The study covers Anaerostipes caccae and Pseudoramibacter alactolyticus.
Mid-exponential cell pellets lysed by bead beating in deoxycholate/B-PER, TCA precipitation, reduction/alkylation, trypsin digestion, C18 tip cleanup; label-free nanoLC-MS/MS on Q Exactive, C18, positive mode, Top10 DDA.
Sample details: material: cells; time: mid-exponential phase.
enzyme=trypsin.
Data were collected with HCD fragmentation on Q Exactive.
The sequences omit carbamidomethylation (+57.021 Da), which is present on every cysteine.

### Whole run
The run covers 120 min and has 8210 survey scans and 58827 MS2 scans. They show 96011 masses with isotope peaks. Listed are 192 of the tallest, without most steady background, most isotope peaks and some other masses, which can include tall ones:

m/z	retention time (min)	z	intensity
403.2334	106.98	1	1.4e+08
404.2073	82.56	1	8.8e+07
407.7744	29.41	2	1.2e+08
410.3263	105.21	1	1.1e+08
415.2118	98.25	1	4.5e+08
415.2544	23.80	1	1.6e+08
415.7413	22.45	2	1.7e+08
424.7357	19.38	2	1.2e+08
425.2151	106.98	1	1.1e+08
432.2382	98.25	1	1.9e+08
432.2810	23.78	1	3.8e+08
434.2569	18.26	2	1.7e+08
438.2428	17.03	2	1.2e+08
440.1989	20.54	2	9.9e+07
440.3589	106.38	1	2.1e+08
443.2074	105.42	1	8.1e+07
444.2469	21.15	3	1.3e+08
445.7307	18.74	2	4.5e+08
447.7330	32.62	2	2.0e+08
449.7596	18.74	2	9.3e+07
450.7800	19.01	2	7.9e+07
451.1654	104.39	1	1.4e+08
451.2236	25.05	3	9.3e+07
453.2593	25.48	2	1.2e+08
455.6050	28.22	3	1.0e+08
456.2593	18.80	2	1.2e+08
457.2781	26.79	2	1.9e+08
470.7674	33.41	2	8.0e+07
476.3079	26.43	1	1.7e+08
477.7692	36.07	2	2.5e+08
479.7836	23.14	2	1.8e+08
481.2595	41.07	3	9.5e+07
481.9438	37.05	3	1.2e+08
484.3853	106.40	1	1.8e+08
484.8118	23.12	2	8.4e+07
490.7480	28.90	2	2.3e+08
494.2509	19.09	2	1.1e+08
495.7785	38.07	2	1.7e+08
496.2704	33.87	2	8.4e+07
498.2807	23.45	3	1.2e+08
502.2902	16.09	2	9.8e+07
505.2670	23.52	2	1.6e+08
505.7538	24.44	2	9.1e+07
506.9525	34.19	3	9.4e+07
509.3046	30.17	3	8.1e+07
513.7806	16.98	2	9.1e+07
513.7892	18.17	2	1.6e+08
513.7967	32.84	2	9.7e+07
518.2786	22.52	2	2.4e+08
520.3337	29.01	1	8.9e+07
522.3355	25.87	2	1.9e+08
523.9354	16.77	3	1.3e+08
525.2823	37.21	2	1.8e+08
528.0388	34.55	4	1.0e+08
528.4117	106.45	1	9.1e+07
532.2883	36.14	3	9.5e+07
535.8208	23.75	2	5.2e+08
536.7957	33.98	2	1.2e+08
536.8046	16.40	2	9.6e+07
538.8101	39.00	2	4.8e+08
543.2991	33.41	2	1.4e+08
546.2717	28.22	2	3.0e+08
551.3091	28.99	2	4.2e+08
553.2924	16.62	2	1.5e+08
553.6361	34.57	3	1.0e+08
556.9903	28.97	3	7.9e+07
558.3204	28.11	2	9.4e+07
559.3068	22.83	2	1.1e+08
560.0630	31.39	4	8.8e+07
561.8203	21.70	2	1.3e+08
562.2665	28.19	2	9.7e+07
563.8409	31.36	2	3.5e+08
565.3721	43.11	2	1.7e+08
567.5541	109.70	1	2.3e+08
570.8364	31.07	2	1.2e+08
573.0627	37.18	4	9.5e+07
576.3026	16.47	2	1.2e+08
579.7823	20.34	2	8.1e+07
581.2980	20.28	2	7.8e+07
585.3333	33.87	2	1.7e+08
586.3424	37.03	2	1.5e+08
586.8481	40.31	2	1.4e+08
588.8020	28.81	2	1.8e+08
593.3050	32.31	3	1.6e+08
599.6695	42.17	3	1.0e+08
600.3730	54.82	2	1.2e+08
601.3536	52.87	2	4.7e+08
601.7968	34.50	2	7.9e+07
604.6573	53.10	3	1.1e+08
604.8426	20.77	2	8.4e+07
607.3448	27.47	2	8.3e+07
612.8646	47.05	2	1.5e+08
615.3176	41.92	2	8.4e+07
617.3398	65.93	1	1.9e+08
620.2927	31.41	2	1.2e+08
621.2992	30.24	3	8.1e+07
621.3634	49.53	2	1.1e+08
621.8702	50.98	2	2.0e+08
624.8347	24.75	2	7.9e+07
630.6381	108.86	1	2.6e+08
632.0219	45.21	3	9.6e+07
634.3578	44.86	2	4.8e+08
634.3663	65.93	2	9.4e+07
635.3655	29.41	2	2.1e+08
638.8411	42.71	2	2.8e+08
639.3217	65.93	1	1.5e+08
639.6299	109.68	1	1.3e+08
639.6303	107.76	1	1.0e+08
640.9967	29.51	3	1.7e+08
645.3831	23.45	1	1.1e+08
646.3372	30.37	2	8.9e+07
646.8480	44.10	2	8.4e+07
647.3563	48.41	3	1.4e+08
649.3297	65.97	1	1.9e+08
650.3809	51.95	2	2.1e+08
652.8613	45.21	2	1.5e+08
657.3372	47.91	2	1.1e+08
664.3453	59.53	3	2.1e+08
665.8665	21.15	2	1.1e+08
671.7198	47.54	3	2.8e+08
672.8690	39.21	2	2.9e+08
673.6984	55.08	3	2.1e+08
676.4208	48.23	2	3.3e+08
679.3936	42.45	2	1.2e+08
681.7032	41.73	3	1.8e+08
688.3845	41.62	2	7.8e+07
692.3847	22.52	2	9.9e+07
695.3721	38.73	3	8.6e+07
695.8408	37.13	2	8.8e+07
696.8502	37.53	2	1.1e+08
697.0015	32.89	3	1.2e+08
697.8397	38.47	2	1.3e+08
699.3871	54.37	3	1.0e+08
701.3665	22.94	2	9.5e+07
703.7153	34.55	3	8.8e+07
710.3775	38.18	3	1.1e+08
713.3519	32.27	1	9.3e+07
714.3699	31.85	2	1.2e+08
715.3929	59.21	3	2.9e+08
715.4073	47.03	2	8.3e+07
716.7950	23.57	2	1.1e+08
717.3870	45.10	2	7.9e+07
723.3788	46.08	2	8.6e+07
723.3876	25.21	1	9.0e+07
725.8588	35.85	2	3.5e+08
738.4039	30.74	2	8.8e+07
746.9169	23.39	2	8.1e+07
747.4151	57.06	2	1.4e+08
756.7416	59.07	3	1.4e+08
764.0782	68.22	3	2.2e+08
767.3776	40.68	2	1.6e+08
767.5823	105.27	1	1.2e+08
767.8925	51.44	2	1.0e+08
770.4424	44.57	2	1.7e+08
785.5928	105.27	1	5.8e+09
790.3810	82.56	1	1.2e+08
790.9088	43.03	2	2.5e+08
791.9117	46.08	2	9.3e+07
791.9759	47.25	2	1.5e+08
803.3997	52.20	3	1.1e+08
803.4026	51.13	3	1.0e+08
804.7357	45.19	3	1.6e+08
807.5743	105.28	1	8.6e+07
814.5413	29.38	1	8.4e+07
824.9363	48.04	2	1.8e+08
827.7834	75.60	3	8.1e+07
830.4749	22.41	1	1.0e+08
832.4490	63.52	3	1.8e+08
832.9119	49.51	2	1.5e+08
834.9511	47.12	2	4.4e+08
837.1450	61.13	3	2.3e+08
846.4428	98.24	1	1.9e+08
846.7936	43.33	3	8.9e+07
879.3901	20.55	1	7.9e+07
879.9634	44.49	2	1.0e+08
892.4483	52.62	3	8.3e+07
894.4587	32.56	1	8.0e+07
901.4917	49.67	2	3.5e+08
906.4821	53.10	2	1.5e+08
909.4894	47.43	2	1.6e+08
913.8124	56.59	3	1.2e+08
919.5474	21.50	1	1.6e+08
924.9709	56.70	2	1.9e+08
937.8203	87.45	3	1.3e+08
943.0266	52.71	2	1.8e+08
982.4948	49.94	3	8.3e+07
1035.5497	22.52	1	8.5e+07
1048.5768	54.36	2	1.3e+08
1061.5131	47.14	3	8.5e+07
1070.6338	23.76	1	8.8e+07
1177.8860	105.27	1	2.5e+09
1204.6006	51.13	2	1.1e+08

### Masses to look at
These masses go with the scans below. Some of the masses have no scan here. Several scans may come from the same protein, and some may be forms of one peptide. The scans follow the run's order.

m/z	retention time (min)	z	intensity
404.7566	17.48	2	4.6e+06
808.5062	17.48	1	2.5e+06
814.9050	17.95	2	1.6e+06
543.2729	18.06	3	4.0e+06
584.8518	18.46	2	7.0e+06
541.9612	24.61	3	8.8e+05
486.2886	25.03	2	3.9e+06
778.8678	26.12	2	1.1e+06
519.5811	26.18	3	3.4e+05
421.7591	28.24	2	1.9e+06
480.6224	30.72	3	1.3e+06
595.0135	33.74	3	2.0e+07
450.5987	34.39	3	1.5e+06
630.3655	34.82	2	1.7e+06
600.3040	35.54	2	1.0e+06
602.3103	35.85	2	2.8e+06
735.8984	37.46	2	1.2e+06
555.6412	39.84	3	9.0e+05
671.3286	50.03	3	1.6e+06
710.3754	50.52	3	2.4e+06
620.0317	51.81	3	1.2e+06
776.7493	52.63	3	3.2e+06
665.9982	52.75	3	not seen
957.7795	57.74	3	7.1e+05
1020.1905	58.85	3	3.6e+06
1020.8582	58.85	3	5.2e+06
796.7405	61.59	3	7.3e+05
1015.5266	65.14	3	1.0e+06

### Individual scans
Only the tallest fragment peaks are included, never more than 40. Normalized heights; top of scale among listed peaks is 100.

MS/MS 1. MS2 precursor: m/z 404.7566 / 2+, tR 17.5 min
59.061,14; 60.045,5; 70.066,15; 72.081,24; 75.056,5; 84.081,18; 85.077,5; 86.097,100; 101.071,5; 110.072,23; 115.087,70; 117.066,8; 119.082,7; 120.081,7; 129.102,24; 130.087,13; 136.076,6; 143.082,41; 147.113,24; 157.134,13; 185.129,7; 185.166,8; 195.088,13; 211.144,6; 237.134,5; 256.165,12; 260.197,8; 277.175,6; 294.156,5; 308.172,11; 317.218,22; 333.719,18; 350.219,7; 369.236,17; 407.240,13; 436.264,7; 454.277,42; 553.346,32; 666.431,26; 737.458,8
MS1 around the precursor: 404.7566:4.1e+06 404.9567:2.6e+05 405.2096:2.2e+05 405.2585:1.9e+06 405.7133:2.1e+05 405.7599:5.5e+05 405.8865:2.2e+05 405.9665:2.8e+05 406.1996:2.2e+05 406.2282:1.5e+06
Plausible peptides: {"AALVHGLK": "99%"}
From: Small ribosomal subunit protein uS11 (rpsK, B0MGW2, Anaerostipes caccae)
Annotated peaks:
72.081 imm V
84.081 imm K-NH3
86.097 imm L/I
110.072 imm H
115.087 a_2
129.102 y_1-H2O
130.087 y_1-NH3
143.082 b_2
147.113 y_1
157.134 internal AL-CO
185.129 internal AL
195.088 internal HG
237.134 internal VH
256.165 b_3
260.197 y_2
277.175 y_5++
294.156 internal VHG
308.172 internal HGL
317.218 y_3
333.719 y_6++
350.219 internal LVH
369.236 y_7++
407.240 internal LVHG
436.264 y_4-H2O
454.277 y_4
553.346 y_5
666.431 y_6

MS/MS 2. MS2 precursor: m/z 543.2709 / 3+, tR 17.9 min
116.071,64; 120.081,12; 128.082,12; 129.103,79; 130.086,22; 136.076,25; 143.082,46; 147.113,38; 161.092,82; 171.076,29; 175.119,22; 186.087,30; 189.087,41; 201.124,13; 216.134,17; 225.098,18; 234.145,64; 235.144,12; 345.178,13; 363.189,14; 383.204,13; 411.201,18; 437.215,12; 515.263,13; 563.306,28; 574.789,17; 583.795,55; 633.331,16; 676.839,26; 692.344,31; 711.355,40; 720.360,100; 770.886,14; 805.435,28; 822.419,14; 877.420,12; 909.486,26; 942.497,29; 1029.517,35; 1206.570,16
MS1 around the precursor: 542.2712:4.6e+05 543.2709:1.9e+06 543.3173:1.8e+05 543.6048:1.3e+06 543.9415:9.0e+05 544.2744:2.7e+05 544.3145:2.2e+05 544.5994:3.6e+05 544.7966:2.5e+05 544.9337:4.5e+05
Plausible peptides: {"STSSVHSHLESLESK": "99%"}
From: LexA repressor (lexA, B0MCD5, Anaerostipes caccae)
Annotated peaks:
129.103 y_1-H2O
130.086 y_1-NH3
147.113 y_1
161.092 a_2
171.076 b_2-H2O
189.087 b_2
201.124 internal SL
216.134 y_2-H2O
225.098 internal HS
234.145 y_2
345.178 y_3-H2O
363.189 y_3
411.201 internal SSVH
515.263 y_9++
563.306 y_5
574.789 y_10-H2O++
583.795 y_10++
633.331 y_11++
676.839 y_12++
692.344 y_6
711.355 y_13-H2O++
720.360 y_13++
770.886 y_14++
805.435 y_7
942.497 y_8
1029.517 y_9

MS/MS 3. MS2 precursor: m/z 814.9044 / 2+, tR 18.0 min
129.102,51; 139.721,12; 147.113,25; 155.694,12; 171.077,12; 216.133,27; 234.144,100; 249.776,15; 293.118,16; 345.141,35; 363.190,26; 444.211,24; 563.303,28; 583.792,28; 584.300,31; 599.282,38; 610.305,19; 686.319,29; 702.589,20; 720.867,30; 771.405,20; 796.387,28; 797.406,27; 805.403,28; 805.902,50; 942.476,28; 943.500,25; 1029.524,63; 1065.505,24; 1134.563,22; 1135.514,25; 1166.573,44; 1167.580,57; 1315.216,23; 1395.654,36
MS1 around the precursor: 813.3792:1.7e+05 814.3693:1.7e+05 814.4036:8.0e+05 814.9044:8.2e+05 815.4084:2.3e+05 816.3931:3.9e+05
Plausible peptides: {"STSSVHSHLESLESK picked at isotope +1": "99%"}
From: LexA repressor (lexA, B0MCD5, Anaerostipes caccae)
Annotated peaks:
129.102 y_1-H2O
147.113 y_1
171.077 b_2-H2O
216.133 y_2-H2O
234.144 y_2
345.141 b_4-H2O
363.190 y_3
444.211 b_5-H2O
563.303 y_5
583.792 y_10++
599.282 b_6
686.319 b_7
805.403 prec-H2O++
805.902 prec-NH3++
942.476 y_8
1029.524 y_9
1065.505 b_10
1166.573 y_10
1167.580 y_10 isotope

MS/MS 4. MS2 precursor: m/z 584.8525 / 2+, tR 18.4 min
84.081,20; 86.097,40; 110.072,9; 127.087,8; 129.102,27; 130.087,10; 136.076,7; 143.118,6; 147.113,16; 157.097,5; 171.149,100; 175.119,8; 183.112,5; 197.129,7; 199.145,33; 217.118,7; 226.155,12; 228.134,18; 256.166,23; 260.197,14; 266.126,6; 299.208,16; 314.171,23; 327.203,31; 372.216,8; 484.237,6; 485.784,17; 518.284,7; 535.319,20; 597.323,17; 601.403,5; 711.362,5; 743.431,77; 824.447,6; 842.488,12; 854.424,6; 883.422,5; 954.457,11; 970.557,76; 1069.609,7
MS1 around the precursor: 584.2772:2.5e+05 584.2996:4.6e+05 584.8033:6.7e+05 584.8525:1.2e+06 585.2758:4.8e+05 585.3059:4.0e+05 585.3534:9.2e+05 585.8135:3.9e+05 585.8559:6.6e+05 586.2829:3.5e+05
Plausible peptides: {"VVGAVPKEELK": "99%"}
From: Thioredoxin (trxA, B0MFM0, Anaerostipes caccae)
Annotated peaks:
84.081 imm K-NH3
86.097 imm L/I
129.102 y_1-H2O
130.087 y_1-NH3
147.113 y_1
157.097 internal VG
171.149 a_2
197.129 internal VP
199.145 b_2
226.155 internal PK
228.134 internal VGA
256.166 b_3
260.197 y_2
299.208 a_4
327.203 b_4
372.216 y_6++
484.237 internal PKEE
485.784 y_9++
518.284 y_4
535.319 y_10++
597.323 internal PKEEL
743.431 y_6
842.488 y_7
970.557 y_9

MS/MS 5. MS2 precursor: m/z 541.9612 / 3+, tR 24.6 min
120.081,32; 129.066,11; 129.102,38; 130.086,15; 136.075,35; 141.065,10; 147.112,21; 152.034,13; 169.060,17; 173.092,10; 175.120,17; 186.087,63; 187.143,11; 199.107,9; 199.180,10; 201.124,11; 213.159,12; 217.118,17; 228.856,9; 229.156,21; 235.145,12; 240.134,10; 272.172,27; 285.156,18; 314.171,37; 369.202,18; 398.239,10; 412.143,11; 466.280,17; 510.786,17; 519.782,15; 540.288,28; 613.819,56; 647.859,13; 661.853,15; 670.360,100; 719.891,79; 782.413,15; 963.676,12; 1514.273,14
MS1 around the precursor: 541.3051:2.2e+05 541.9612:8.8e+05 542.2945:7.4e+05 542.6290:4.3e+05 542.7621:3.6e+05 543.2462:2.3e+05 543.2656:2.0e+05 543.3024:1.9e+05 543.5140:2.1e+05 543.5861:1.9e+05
Plausible peptides: {"GQVLFINDRDKYR": "99%"}
From: Thymidine kinase (HMP0721_0805, E6MFP4, Pseudoramibacter alactolyticus)
Annotated peaks:
120.081 imm F
136.075 imm Y
169.060 b_2-NH3
175.120 y_1
186.087 b_2
213.159 internal VL
285.156 b_3
369.202 y_5++
398.239 b_4
466.280 y_3
540.288 y_8++
613.819 y_9++
661.853 y_10-NH3++
670.360 y_10++
719.891 y_11++

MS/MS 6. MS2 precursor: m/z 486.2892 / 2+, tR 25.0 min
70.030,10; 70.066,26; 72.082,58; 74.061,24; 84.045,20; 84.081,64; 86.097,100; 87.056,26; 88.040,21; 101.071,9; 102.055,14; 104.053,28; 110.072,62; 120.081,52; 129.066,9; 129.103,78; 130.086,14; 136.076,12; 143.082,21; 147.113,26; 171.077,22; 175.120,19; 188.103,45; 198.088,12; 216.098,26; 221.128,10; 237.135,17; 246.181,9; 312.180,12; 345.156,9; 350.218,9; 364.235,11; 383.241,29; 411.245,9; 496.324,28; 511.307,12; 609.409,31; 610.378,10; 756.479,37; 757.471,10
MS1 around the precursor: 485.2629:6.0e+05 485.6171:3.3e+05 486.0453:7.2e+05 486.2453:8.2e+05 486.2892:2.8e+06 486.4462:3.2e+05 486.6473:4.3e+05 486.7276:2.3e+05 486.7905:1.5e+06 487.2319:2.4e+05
Plausible peptides: {"NTFILHVK": "99%"}
From: LexA repressor (lexA, B0MCD5, Anaerostipes caccae)
Annotated peaks:
72.082 imm V
74.061 imm T
84.081 imm K-NH3
86.097 imm L/I
87.056 a_1
110.072 imm H
120.081 imm F
129.103 y_1-H2O
130.086 y_1-NH3
147.113 y_1
188.103 a_2
198.088 b_2-H2O
216.098 b_2
237.135 internal HV
246.181 y_2
345.156 b_3-H2O
350.218 internal LHV
364.235 internal ILH
383.241 y_3
496.324 y_4
511.307 internal FILH
609.409 y_5
756.479 y_6

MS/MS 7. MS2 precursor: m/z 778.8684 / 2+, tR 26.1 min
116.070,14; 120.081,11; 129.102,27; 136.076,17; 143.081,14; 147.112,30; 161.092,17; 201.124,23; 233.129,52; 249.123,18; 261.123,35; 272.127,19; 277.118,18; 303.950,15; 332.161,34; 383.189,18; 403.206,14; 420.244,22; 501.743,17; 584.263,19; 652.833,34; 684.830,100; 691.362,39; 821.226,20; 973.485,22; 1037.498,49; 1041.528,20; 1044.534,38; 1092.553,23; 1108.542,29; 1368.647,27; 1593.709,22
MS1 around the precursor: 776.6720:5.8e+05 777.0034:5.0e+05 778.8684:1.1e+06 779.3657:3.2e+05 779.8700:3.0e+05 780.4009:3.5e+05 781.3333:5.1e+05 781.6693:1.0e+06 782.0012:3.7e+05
Plausible peptides: {"STPYAAQM(+15.99)AAETATK": "90%"}
From: Small ribosomal subunit protein uS11 (rpsK, B0MGW2, Anaerostipes caccae)
Annotated peaks:
129.102 y_1-H2O
136.076 imm Y
147.112 y_1
161.092 a_2
332.161 internal PYA
420.244 y_4
684.830 y_13++
691.362 y_7
1037.498 y_10
1044.534 y_11-CH4SO
1108.542 y_11
1368.647 y_13

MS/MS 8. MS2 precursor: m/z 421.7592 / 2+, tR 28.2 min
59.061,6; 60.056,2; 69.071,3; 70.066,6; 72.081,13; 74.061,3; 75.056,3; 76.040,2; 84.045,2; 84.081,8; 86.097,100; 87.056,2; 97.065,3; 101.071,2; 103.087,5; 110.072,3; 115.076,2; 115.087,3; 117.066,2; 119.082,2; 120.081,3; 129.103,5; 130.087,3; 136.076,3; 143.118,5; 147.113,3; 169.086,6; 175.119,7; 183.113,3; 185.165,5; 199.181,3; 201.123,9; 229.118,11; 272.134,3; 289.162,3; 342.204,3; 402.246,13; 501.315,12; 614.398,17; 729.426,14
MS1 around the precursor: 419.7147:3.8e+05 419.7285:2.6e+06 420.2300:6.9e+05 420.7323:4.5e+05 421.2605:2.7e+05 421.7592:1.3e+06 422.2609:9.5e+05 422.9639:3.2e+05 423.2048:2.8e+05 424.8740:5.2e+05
Plausible peptides: {"IDLVINR": "99%"}
From: Septum site-determining protein MinD (minD, B0M9U0, Anaerostipes caccae)
Annotated peaks:
72.081 imm V
86.097 imm L/I
87.056 imm N
175.119 y_1
201.123 a_2
229.118 b_2
272.134 y_2-NH3
289.162 y_2
342.204 b_3
402.246 y_3
501.315 y_4
614.398 y_5
729.426 y_6

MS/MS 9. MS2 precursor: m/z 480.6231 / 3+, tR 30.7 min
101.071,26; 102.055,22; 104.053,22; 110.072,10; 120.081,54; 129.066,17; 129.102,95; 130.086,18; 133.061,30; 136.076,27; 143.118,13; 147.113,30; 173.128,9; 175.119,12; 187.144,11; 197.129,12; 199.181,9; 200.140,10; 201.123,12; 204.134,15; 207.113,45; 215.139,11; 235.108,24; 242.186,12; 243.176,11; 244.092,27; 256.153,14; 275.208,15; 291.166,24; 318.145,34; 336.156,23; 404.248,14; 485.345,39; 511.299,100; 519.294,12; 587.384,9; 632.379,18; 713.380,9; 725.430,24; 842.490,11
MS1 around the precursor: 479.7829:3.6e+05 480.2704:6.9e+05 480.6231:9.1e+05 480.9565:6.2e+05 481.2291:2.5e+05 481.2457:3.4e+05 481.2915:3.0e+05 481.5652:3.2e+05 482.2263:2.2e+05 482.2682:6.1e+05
Plausible peptides: {"DQLLKDIEPLKK": "99%"}
From: Glucose-1-phosphate thymidylyltransferase (rfbA, B0MHD0, Anaerostipes caccae)
Annotated peaks:
101.071 imm Q
102.055 imm E
129.102 y_1-H2O
130.086 y_1-NH3
147.113 y_1
243.176 y_4++
244.092 b_2
275.208 y_2
291.166 b_5-NH3++
485.345 y_4
713.380 b_6
842.490 y_7

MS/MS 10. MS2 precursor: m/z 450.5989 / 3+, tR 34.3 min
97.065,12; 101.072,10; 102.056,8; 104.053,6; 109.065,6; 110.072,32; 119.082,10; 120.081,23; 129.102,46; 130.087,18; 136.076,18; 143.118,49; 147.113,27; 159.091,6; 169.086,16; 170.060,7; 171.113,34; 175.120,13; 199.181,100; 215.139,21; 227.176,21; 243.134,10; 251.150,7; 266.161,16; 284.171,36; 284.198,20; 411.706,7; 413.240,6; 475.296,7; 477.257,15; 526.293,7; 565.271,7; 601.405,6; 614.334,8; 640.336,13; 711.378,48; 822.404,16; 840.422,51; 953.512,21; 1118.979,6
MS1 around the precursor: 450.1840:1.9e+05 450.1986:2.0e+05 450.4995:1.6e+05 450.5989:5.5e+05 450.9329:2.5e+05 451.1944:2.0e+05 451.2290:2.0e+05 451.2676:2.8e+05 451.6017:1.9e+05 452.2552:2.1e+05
Plausible peptides: {"IIGLLEANEIHK": "99%"}
From: Septum site-determining protein MinD (minD, B0M9U0, Anaerostipes caccae)
Annotated peaks:
102.056 imm E
110.072 imm H
129.102 y_1-H2O
130.087 y_1-NH3
143.118 internal IG-CO
147.113 y_1
171.113 internal IG
199.181 a_2
215.139 internal LE-CO
227.176 b_2
243.134 internal LE
251.150 internal IH
266.161 y_2-H2O
284.171 y_2
284.198 b_3
411.706 y_7-H2O++
413.240 internal GLLE
477.257 y_8++
526.293 y_4
640.336 y_5
711.378 y_6
822.404 y_7-H2O
840.422 y_7

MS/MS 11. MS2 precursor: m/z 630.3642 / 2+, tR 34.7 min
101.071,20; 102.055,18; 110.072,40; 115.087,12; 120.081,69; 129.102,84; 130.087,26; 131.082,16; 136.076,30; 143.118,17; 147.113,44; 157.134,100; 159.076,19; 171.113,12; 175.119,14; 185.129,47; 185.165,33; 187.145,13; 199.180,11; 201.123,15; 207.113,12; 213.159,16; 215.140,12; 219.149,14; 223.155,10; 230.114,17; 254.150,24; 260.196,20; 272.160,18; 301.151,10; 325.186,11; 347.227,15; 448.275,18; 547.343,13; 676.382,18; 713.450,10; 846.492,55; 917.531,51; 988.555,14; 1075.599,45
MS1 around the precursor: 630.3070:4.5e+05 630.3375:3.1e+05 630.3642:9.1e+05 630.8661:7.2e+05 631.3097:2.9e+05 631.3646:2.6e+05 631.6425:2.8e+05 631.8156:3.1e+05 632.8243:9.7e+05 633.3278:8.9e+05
Plausible peptides: {"ALSAAGLEVTSIK": "99%"}
From: Small ribosomal subunit protein uS11 (rpsK, B0MGW2, Anaerostipes caccae)
Annotated peaks:
102.055 imm E
129.102 y_1-H2O
130.087 y_1-NH3
131.082 internal SA-CO
143.118 internal GL-CO
147.113 y_1
157.134 a_2
159.076 internal SA
171.113 internal GL
185.129 b_2
201.123 internal LS
230.114 internal SAA
254.150 b_3-H2O
260.196 y_2
272.160 b_3
325.186 b_4-H2O
347.227 y_3
448.275 y_4
547.343 y_5
676.382 y_6
846.492 y_8
917.531 y_9
988.555 y_10
1075.599 y_11

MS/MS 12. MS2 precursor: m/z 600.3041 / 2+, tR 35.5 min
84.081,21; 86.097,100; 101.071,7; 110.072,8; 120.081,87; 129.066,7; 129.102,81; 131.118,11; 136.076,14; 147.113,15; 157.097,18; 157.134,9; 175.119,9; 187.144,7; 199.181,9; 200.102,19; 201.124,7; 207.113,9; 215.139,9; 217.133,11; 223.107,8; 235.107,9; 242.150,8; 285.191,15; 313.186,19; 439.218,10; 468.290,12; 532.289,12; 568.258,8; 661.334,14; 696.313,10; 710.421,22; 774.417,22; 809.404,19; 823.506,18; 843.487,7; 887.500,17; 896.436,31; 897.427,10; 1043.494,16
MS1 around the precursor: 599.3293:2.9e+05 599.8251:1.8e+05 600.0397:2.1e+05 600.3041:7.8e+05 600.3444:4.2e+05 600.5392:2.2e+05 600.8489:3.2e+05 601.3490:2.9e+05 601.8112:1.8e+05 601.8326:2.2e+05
Plausible peptides: {"GVFSLQEYEK": "99%"}
From: CRISPR-associated endoribonuclease Cas6 (cas6, B0M919, Anaerostipes caccae)
Annotated peaks:
84.081 imm K-NH3
86.097 imm L/I
101.071 imm Q
120.081 imm F
129.102 a_2
136.076 imm Y
147.113 y_1
157.097 b_2
201.124 internal SL
207.113 internal FS-CO
235.107 internal FS
242.150 internal LQ
439.218 y_3
568.258 y_4
696.313 y_5
809.404 y_6
896.436 y_7
1043.494 y_8

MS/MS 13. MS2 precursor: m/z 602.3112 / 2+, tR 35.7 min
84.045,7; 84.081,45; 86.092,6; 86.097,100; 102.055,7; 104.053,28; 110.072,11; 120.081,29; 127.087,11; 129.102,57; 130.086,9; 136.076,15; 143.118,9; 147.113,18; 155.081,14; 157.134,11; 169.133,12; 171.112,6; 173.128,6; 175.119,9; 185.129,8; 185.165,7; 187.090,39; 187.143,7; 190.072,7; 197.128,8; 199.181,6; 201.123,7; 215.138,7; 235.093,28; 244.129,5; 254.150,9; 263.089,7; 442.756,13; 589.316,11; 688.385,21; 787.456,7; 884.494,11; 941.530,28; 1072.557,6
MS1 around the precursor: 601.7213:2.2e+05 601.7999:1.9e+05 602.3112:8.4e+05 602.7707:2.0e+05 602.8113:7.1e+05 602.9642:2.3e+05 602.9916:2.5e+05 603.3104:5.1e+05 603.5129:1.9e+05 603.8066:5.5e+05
Plausible peptides: {"MMGPVVEELAK": "99%"}
From: Thioredoxin (trxA, B0MFM0, Anaerostipes caccae)
Annotated peaks:
84.045 imm E-H2O
84.081 imm K-NH3
86.097 imm L/I
102.055 imm E
104.053 imm M
127.087 internal GP-CO
129.102 y_1-H2O
130.086 y_1-NH3
147.113 y_1
155.081 internal GP
157.134 internal LA-CO
169.133 internal PV-CO
185.129 internal LA
197.128 internal PV
201.123 y_2-NH3
235.093 a_2
254.150 internal GPV
263.089 b_2
442.756 y_8++
589.316 y_5
688.385 y_6
787.456 y_7
884.494 y_8
941.530 y_9
1072.557 y_10

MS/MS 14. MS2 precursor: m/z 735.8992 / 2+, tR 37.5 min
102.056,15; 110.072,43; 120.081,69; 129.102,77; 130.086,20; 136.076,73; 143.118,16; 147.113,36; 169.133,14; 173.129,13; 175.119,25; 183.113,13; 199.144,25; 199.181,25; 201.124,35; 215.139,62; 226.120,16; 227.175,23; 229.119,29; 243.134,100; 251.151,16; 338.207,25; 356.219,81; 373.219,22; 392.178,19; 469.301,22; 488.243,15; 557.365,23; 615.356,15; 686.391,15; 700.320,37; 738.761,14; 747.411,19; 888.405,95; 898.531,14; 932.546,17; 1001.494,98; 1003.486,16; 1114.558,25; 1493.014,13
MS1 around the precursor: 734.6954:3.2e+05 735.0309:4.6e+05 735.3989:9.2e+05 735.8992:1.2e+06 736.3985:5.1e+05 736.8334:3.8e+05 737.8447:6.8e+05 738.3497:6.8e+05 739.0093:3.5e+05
Plausible peptides: {"EILIISTPDDTPR picked at isotope +1": "99%"}
From: Glucose-1-phosphate thymidylyltransferase (rfbA, B0MHD0, Anaerostipes caccae)
Annotated peaks:
102.056 a_1
173.129 internal IS-CO
175.119 y_1
183.113 internal IS-H2O
199.181 internal IL-CO
201.124 internal IS
215.139 a_2
227.175 internal IL
243.134 b_2
338.207 b_3-H2O
356.219 b_3
373.219 y_3
392.178 y_7-H2O++
469.301 b_4
488.243 y_4
700.320 y_6
888.405 y_8
1001.494 y_9
1114.558 y_10

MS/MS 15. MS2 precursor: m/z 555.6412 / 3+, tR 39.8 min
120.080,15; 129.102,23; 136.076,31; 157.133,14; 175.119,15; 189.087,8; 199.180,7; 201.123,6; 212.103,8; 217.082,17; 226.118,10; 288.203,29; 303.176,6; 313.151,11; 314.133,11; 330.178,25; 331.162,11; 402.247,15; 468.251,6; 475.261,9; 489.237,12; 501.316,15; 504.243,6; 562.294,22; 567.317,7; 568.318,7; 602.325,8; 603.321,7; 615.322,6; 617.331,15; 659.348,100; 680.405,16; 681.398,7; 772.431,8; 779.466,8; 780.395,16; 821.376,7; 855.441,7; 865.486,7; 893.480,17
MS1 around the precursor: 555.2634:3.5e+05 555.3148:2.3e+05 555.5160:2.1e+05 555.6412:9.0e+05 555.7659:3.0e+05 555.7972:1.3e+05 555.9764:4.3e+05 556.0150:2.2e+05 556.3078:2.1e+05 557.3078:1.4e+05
Plausible peptides: {"KYPDLYLLPSAQTR": "99%"}
From: Septum site-determining protein MinD (minD, B0M9U0, Anaerostipes caccae)
Annotated peaks:
136.076 imm Y
175.119 y_1
330.178 y_6++
475.261 y_4
489.237 internal YPDL
504.243 b_4
562.294 y_5
617.331 b_5
659.348 y_6
772.431 y_7
780.395 b_6
865.486 a_7
893.480 b_7

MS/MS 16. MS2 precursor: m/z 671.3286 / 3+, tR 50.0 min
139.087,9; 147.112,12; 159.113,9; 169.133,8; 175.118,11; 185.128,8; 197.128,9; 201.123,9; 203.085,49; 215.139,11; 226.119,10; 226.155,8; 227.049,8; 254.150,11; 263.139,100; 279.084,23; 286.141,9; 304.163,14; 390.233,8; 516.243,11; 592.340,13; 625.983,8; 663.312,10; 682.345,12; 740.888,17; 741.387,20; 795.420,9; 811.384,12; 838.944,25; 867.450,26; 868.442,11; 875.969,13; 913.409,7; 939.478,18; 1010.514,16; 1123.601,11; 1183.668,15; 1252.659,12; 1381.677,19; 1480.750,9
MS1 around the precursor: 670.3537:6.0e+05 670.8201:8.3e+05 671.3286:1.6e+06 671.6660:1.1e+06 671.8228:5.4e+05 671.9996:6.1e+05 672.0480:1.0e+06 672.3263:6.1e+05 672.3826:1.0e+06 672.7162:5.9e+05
Plausible peptides: {"MM(+15.99)GPVVEELAKEYEGSVK": "50%", "M(+15.99)MGPVVEELAKEYEGSVK": "45%"}
From: Thioredoxin (trxA, B0MFM0, Anaerostipes caccae)
Annotated peaks under the best match:
147.112 y_1
254.150 internal GPV
279.084 b_2
390.233 y_4
682.345 y_6
740.888 y_13++
741.387 y_13++ isotope
811.384 y_7
838.944 y_15++
867.450 y_16++
939.478 y_8
1010.514 y_9
1123.601 y_10
1252.659 y_11
1381.677 y_12
1480.750 y_13

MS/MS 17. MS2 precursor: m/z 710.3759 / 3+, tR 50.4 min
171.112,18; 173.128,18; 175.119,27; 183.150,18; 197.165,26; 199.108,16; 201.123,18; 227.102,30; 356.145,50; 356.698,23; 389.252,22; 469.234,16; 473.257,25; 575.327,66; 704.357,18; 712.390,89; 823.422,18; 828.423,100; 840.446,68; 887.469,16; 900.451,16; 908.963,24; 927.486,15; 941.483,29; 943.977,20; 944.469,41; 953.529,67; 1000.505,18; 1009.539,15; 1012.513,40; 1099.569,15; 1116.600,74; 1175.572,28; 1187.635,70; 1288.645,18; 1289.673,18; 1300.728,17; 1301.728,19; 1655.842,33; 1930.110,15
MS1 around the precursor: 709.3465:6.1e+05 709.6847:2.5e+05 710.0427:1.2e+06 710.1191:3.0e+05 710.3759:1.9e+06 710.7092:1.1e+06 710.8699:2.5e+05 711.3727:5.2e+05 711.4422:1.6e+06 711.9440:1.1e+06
Plausible peptides: {"KIACPEEIAYLQHWITR picked at isotope +1": "99%"}
From: Glucose-1-phosphate thymidylyltransferase (rfbA, B0MHD0, Anaerostipes caccae)
Annotated peaks:
175.119 y_1
199.108 internal PE-CO
227.102 internal PE
356.145 internal PEE
356.698 y_5++
389.252 y_3
473.257 b_4
575.327 y_4
704.357 prec-NH3+++
712.390 y_5
823.422 y_6-NH3
828.423 y_13++
840.446 y_6
941.483 b_8
943.977 y_15++
953.529 y_7
1000.505 y_16++
1012.513 b_9
1099.569 y_8-NH3
1116.600 y_8
1175.572 b_10
1187.635 y_9
1288.645 b_11
1300.728 y_10
1301.728 y_10 isotope
1655.842 y_13

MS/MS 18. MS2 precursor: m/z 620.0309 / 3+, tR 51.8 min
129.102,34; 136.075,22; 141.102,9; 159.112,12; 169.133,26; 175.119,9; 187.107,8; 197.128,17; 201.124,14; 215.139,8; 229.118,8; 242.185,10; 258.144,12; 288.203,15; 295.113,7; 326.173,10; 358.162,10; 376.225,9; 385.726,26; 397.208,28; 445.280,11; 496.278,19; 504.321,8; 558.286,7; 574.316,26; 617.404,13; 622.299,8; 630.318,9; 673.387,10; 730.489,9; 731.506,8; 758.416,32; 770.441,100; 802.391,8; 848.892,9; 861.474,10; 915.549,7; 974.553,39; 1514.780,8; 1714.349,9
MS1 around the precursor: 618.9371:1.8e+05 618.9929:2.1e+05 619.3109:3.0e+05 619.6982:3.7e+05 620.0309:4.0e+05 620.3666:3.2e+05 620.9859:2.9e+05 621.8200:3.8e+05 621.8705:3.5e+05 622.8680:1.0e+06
Plausible peptides: {"LKVYLLEDIPVEAVQK picked at isotope +1": "99%"}
From: CRISPR-associated endoribonuclease Cas6 (cas6, B0M919, Anaerostipes caccae)
Annotated peaks:
129.102 y_1-H2O
136.075 imm Y
169.133 internal PV-CO
197.128 internal PV
201.124 internal DI-CO
229.118 internal DI
242.185 b_2
258.144 y_2-NH3
326.173 internal DIP
358.162 internal LED
376.225 internal VYL
385.726 y_7++
397.208 internal PVEA
445.280 y_4
496.278 internal PVEAV
504.321 b_4
574.316 y_5
617.404 b_5
673.387 y_6
730.489 b_6
770.441 y_7
974.553 b_8

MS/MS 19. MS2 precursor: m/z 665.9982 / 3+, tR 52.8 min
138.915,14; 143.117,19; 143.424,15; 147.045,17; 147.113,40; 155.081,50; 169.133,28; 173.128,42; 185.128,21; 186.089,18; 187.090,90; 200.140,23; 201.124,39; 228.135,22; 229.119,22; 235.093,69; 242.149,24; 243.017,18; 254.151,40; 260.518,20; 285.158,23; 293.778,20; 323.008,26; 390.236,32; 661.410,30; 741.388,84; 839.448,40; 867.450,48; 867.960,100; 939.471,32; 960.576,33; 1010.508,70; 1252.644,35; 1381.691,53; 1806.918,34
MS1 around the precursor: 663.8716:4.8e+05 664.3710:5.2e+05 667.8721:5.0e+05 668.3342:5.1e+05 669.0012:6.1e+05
Plausible peptides: {"MMGPVVEELAKEYEGSVK": "90%"}
From: Thioredoxin (trxA, B0MFM0, Anaerostipes caccae)
Annotated peaks:
147.113 y_1
235.093 a_2
254.151 internal GPV
390.236 y_4
867.450 y_16++
939.471 y_8
1010.508 y_9
1252.644 y_11
1381.691 y_12

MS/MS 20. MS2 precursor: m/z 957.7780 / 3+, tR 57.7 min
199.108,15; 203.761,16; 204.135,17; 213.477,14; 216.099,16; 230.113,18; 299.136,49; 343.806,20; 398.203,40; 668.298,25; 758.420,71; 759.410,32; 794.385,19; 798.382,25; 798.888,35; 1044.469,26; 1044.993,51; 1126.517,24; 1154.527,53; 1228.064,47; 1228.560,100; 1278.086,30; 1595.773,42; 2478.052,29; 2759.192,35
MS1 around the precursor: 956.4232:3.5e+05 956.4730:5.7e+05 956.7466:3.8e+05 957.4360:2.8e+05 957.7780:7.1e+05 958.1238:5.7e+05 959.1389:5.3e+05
Plausible peptides: {"SGATVFGYYVDDPERFGIVEFDSDGK picked at isotope +1": "90%"}
From: Glucose-1-phosphate thymidylyltransferase (rfbA, B0MHD0, Anaerostipes caccae)
Annotated peaks:
204.135 y_2
216.099 b_3
230.113 internal GAT
299.136 b_4-H2O
398.203 b_5-H2O
668.298 y_6
798.382 y_14++
798.888 y_14++ isotope
1154.527 y_20++
1228.064 y_21++
1228.560 y_21++ isotope
1595.773 y_14

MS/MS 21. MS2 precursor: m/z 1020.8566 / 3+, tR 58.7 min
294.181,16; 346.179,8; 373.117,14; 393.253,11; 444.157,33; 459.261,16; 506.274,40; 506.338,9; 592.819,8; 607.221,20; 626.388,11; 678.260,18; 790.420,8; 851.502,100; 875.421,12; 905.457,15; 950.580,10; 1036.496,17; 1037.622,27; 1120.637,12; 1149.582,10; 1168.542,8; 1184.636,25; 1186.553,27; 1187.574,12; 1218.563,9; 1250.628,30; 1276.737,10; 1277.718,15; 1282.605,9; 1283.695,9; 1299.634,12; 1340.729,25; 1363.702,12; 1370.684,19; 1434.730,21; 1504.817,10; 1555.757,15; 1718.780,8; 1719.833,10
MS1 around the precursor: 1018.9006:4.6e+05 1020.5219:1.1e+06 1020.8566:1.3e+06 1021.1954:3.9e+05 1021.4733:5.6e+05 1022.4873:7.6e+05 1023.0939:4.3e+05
Plausible peptides: {"VGKLDIDENSDIAGQYGVM(+15.99)SVPTFLVFK picked at isotope +2": "99%"}
From: Thioredoxin (trxA, B0MFM0, Anaerostipes caccae)
Annotated peaks:
294.181 y_2
346.179 internal PTF
393.253 y_3
459.261 internal PTFL
506.338 y_4
592.819 y_10++
626.388 b_6
851.502 y_7
950.580 y_8
1037.622 y_9
1120.637 y_10-CH4SO
1168.542 b_11-H2O
1184.636 y_10
1186.553 b_11
1276.737 y_12-CH4SO
1282.605 b_12-NH3
1283.695 y_11
1299.634 b_12
1340.729 y_12
1370.684 b_13
1555.757 b_15

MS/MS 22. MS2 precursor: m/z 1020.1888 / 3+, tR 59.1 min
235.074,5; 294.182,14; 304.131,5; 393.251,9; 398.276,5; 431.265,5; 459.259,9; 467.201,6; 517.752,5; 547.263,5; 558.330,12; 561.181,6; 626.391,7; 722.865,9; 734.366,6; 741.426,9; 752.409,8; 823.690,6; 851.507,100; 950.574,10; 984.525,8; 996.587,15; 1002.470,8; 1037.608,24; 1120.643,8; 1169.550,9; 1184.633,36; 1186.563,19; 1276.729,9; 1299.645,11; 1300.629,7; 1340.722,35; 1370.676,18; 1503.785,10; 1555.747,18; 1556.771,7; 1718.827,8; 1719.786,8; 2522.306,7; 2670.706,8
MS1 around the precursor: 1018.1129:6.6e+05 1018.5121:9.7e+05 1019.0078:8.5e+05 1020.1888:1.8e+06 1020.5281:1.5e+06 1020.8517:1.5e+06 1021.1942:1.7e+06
Plausible peptides: {"VGKLDIDENSDIAGQYGVM(+15.99)SVPTFLVFK": "99%"}
From: Thioredoxin (trxA, B0MFM0, Anaerostipes caccae)
Annotated peaks:
235.074 internal M(+15.99)S
294.182 y_2
393.251 y_3
398.276 b_4
459.259 internal PTFL
558.330 internal PTFLV
626.391 b_6
741.426 b_7
752.409 y_13++
851.507 y_7
950.574 y_8
1002.470 b_19-H2O++
1037.608 y_9
1120.643 y_10-CH4SO
1169.550 b_11-NH3
1184.633 y_10
1186.563 b_11
1276.729 y_12-CH4SO
1299.645 b_12
1340.722 y_12
1370.676 b_13
1503.785 y_13
1555.747 b_15
1718.827 b_16

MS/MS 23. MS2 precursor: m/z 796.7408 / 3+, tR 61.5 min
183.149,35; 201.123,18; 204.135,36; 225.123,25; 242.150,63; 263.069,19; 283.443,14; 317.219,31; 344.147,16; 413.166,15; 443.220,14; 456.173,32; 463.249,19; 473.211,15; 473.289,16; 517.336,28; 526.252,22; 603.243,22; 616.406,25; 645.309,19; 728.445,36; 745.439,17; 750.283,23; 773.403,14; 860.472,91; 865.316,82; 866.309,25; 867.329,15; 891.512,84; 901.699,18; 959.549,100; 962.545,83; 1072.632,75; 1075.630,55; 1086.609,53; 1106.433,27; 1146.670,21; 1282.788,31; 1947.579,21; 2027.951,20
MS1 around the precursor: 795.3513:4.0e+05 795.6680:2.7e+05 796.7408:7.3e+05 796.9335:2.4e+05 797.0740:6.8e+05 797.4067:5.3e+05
Plausible peptides: {"LQPENDFM(+15.99)DPIIVDEVSILGK": "99%"}
From: LexA repressor (lexA, B0MCD5, Anaerostipes caccae)
Annotated peaks:
204.135 y_2
225.123 b_2-NH3
242.150 b_2
317.219 y_3
344.147 internal VDE
456.173 internal PEND
473.211 internal M(+15.99)DPI
517.336 y_5
603.243 internal PENDF
616.406 y_6
745.439 y_7
860.472 y_8
959.549 y_9
1072.632 y_10
1106.433 b_9

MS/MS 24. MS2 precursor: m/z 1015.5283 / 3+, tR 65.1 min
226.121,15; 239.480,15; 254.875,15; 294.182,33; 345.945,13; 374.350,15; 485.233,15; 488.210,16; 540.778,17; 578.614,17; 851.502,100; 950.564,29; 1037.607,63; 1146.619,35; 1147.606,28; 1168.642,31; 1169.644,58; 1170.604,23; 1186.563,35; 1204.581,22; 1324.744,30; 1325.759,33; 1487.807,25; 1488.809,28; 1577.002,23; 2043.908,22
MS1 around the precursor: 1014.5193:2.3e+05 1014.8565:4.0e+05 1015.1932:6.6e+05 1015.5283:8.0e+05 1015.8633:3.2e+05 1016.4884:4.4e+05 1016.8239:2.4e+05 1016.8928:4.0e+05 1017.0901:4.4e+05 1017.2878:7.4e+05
Plausible peptides: {"VGKLDIDENSDIAGQYGVMSVPTFLVFK picked at isotope +2": "90%"}
From: Thioredoxin (trxA, B0MFM0, Anaerostipes caccae)
Annotated peaks:
294.182 y_2
851.502 y_7
950.564 y_8
1037.607 y_9
1168.642 y_10
1169.644 y_10 isotope
1186.563 b_11
1324.744 y_12
1325.759 y_12 isotope
1487.807 y_13
1488.809 y_13 isotope

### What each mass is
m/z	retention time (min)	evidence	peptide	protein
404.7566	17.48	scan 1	AALVHGLK	rpsK
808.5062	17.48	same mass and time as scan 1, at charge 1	AALVHGLK	rpsK
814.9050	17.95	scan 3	STSSVHSHLESLESK picked at isotope +1	lexA
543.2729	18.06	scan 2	STSSVHSHLESLESK	lexA
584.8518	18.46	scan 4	VVGAVPKEELK	trxA
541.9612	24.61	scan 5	GQVLFINDRDKYR	Thymidine kinase (E6MFP4)
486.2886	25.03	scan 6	NTFILHVK	lexA
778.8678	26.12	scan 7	STPYAAQM(+15.99)AAETATK	rpsK
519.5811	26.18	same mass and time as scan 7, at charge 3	STPYAAQM(+15.99)AAETATK	rpsK
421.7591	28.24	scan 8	IDLVINR	minD
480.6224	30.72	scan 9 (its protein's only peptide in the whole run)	DQLLKDIEPLKK	rfbA (rests on one peptide)
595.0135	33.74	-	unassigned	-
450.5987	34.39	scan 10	IIGLLEANEIHK	minD
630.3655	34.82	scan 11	ALSAAGLEVTSIK	rpsK
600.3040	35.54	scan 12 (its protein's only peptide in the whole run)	GVFSLQEYEK	cas6 (rests on one peptide)
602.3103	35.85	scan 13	MMGPVVEELAK	trxA
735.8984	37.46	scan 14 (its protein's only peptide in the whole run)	EILIISTPDDTPR picked at isotope +1	rfbA (rests on one peptide)
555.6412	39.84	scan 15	KYPDLYLLPSAQTR	minD
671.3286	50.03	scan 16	MM(+15.99)GPVVEELAKEYEGSVK (site uncertain)	trxA
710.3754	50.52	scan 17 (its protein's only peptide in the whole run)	KIACPEEIAYLQHWITR picked at isotope +1	rfbA (rests on one peptide)
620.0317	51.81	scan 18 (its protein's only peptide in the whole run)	LKVYLLEDIPVEAVQK picked at isotope +1	cas6 (rests on one peptide)
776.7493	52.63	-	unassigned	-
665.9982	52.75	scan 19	MMGPVVEELAKEYEGSVK	trxA
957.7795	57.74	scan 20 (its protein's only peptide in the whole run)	SGATVFGYYVDDPERFGIVEFDSDGK picked at isotope +1	rfbA (rests on one peptide)
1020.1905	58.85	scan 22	VGKLDIDENSDIAGQYGVM(+15.99)SVPTFLVFK	trxA
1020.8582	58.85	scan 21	VGKLDIDENSDIAGQYGVM(+15.99)SVPTFLVFK picked at isotope +2	trxA
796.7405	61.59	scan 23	LQPENDFM(+15.99)DPIIVDEVSILGK	lexA
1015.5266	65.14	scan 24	VGKLDIDENSDIAGQYGVMSVPTFLVFK picked at isotope +2	trxA

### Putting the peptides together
- Scans 1, 7 and 11: 3 peptides of Small ribosomal subunit protein uS11 (rpsK, B0MGW2, Anaerostipes caccae). These scans cover residues 59-81 and 100-112 of its 130 residues.
- Scans 2, 3, 6 and 23: 3 peptides of LexA repressor (lexA, B0MCD5, Anaerostipes caccae). These scans cover residues 41-55, 118-125 and 176-196 of its 205 residues.
- Scans 4, 13, 16, 19, 21, 22 and 24: 4 peptides of Thioredoxin (trxA, B0MFM0, Anaerostipes caccae). These scans cover residues 77-122 and 130-140 of its 147 residues.
- Scans 8, 10 and 15: 3 peptides of Septum site-determining protein MinD (minD, B0M9U0, Anaerostipes caccae). These scans cover residues 79-92 and 155-173 of its 261 residues.
- Scans 9, 14, 17 and 20: 4 peptides of Glucose-1-phosphate thymidylyltransferase (rfbA, B0MHD0, Anaerostipes caccae). These scans cover residues 48-60, 128-153 and 247-275 of its 293 residues.
- Scans 12 and 18: 2 peptides of CRISPR-associated endoribonuclease Cas6 (cas6, B0M919, Anaerostipes caccae). These scans cover residues 40-55 and 166-175 of its 263 residues.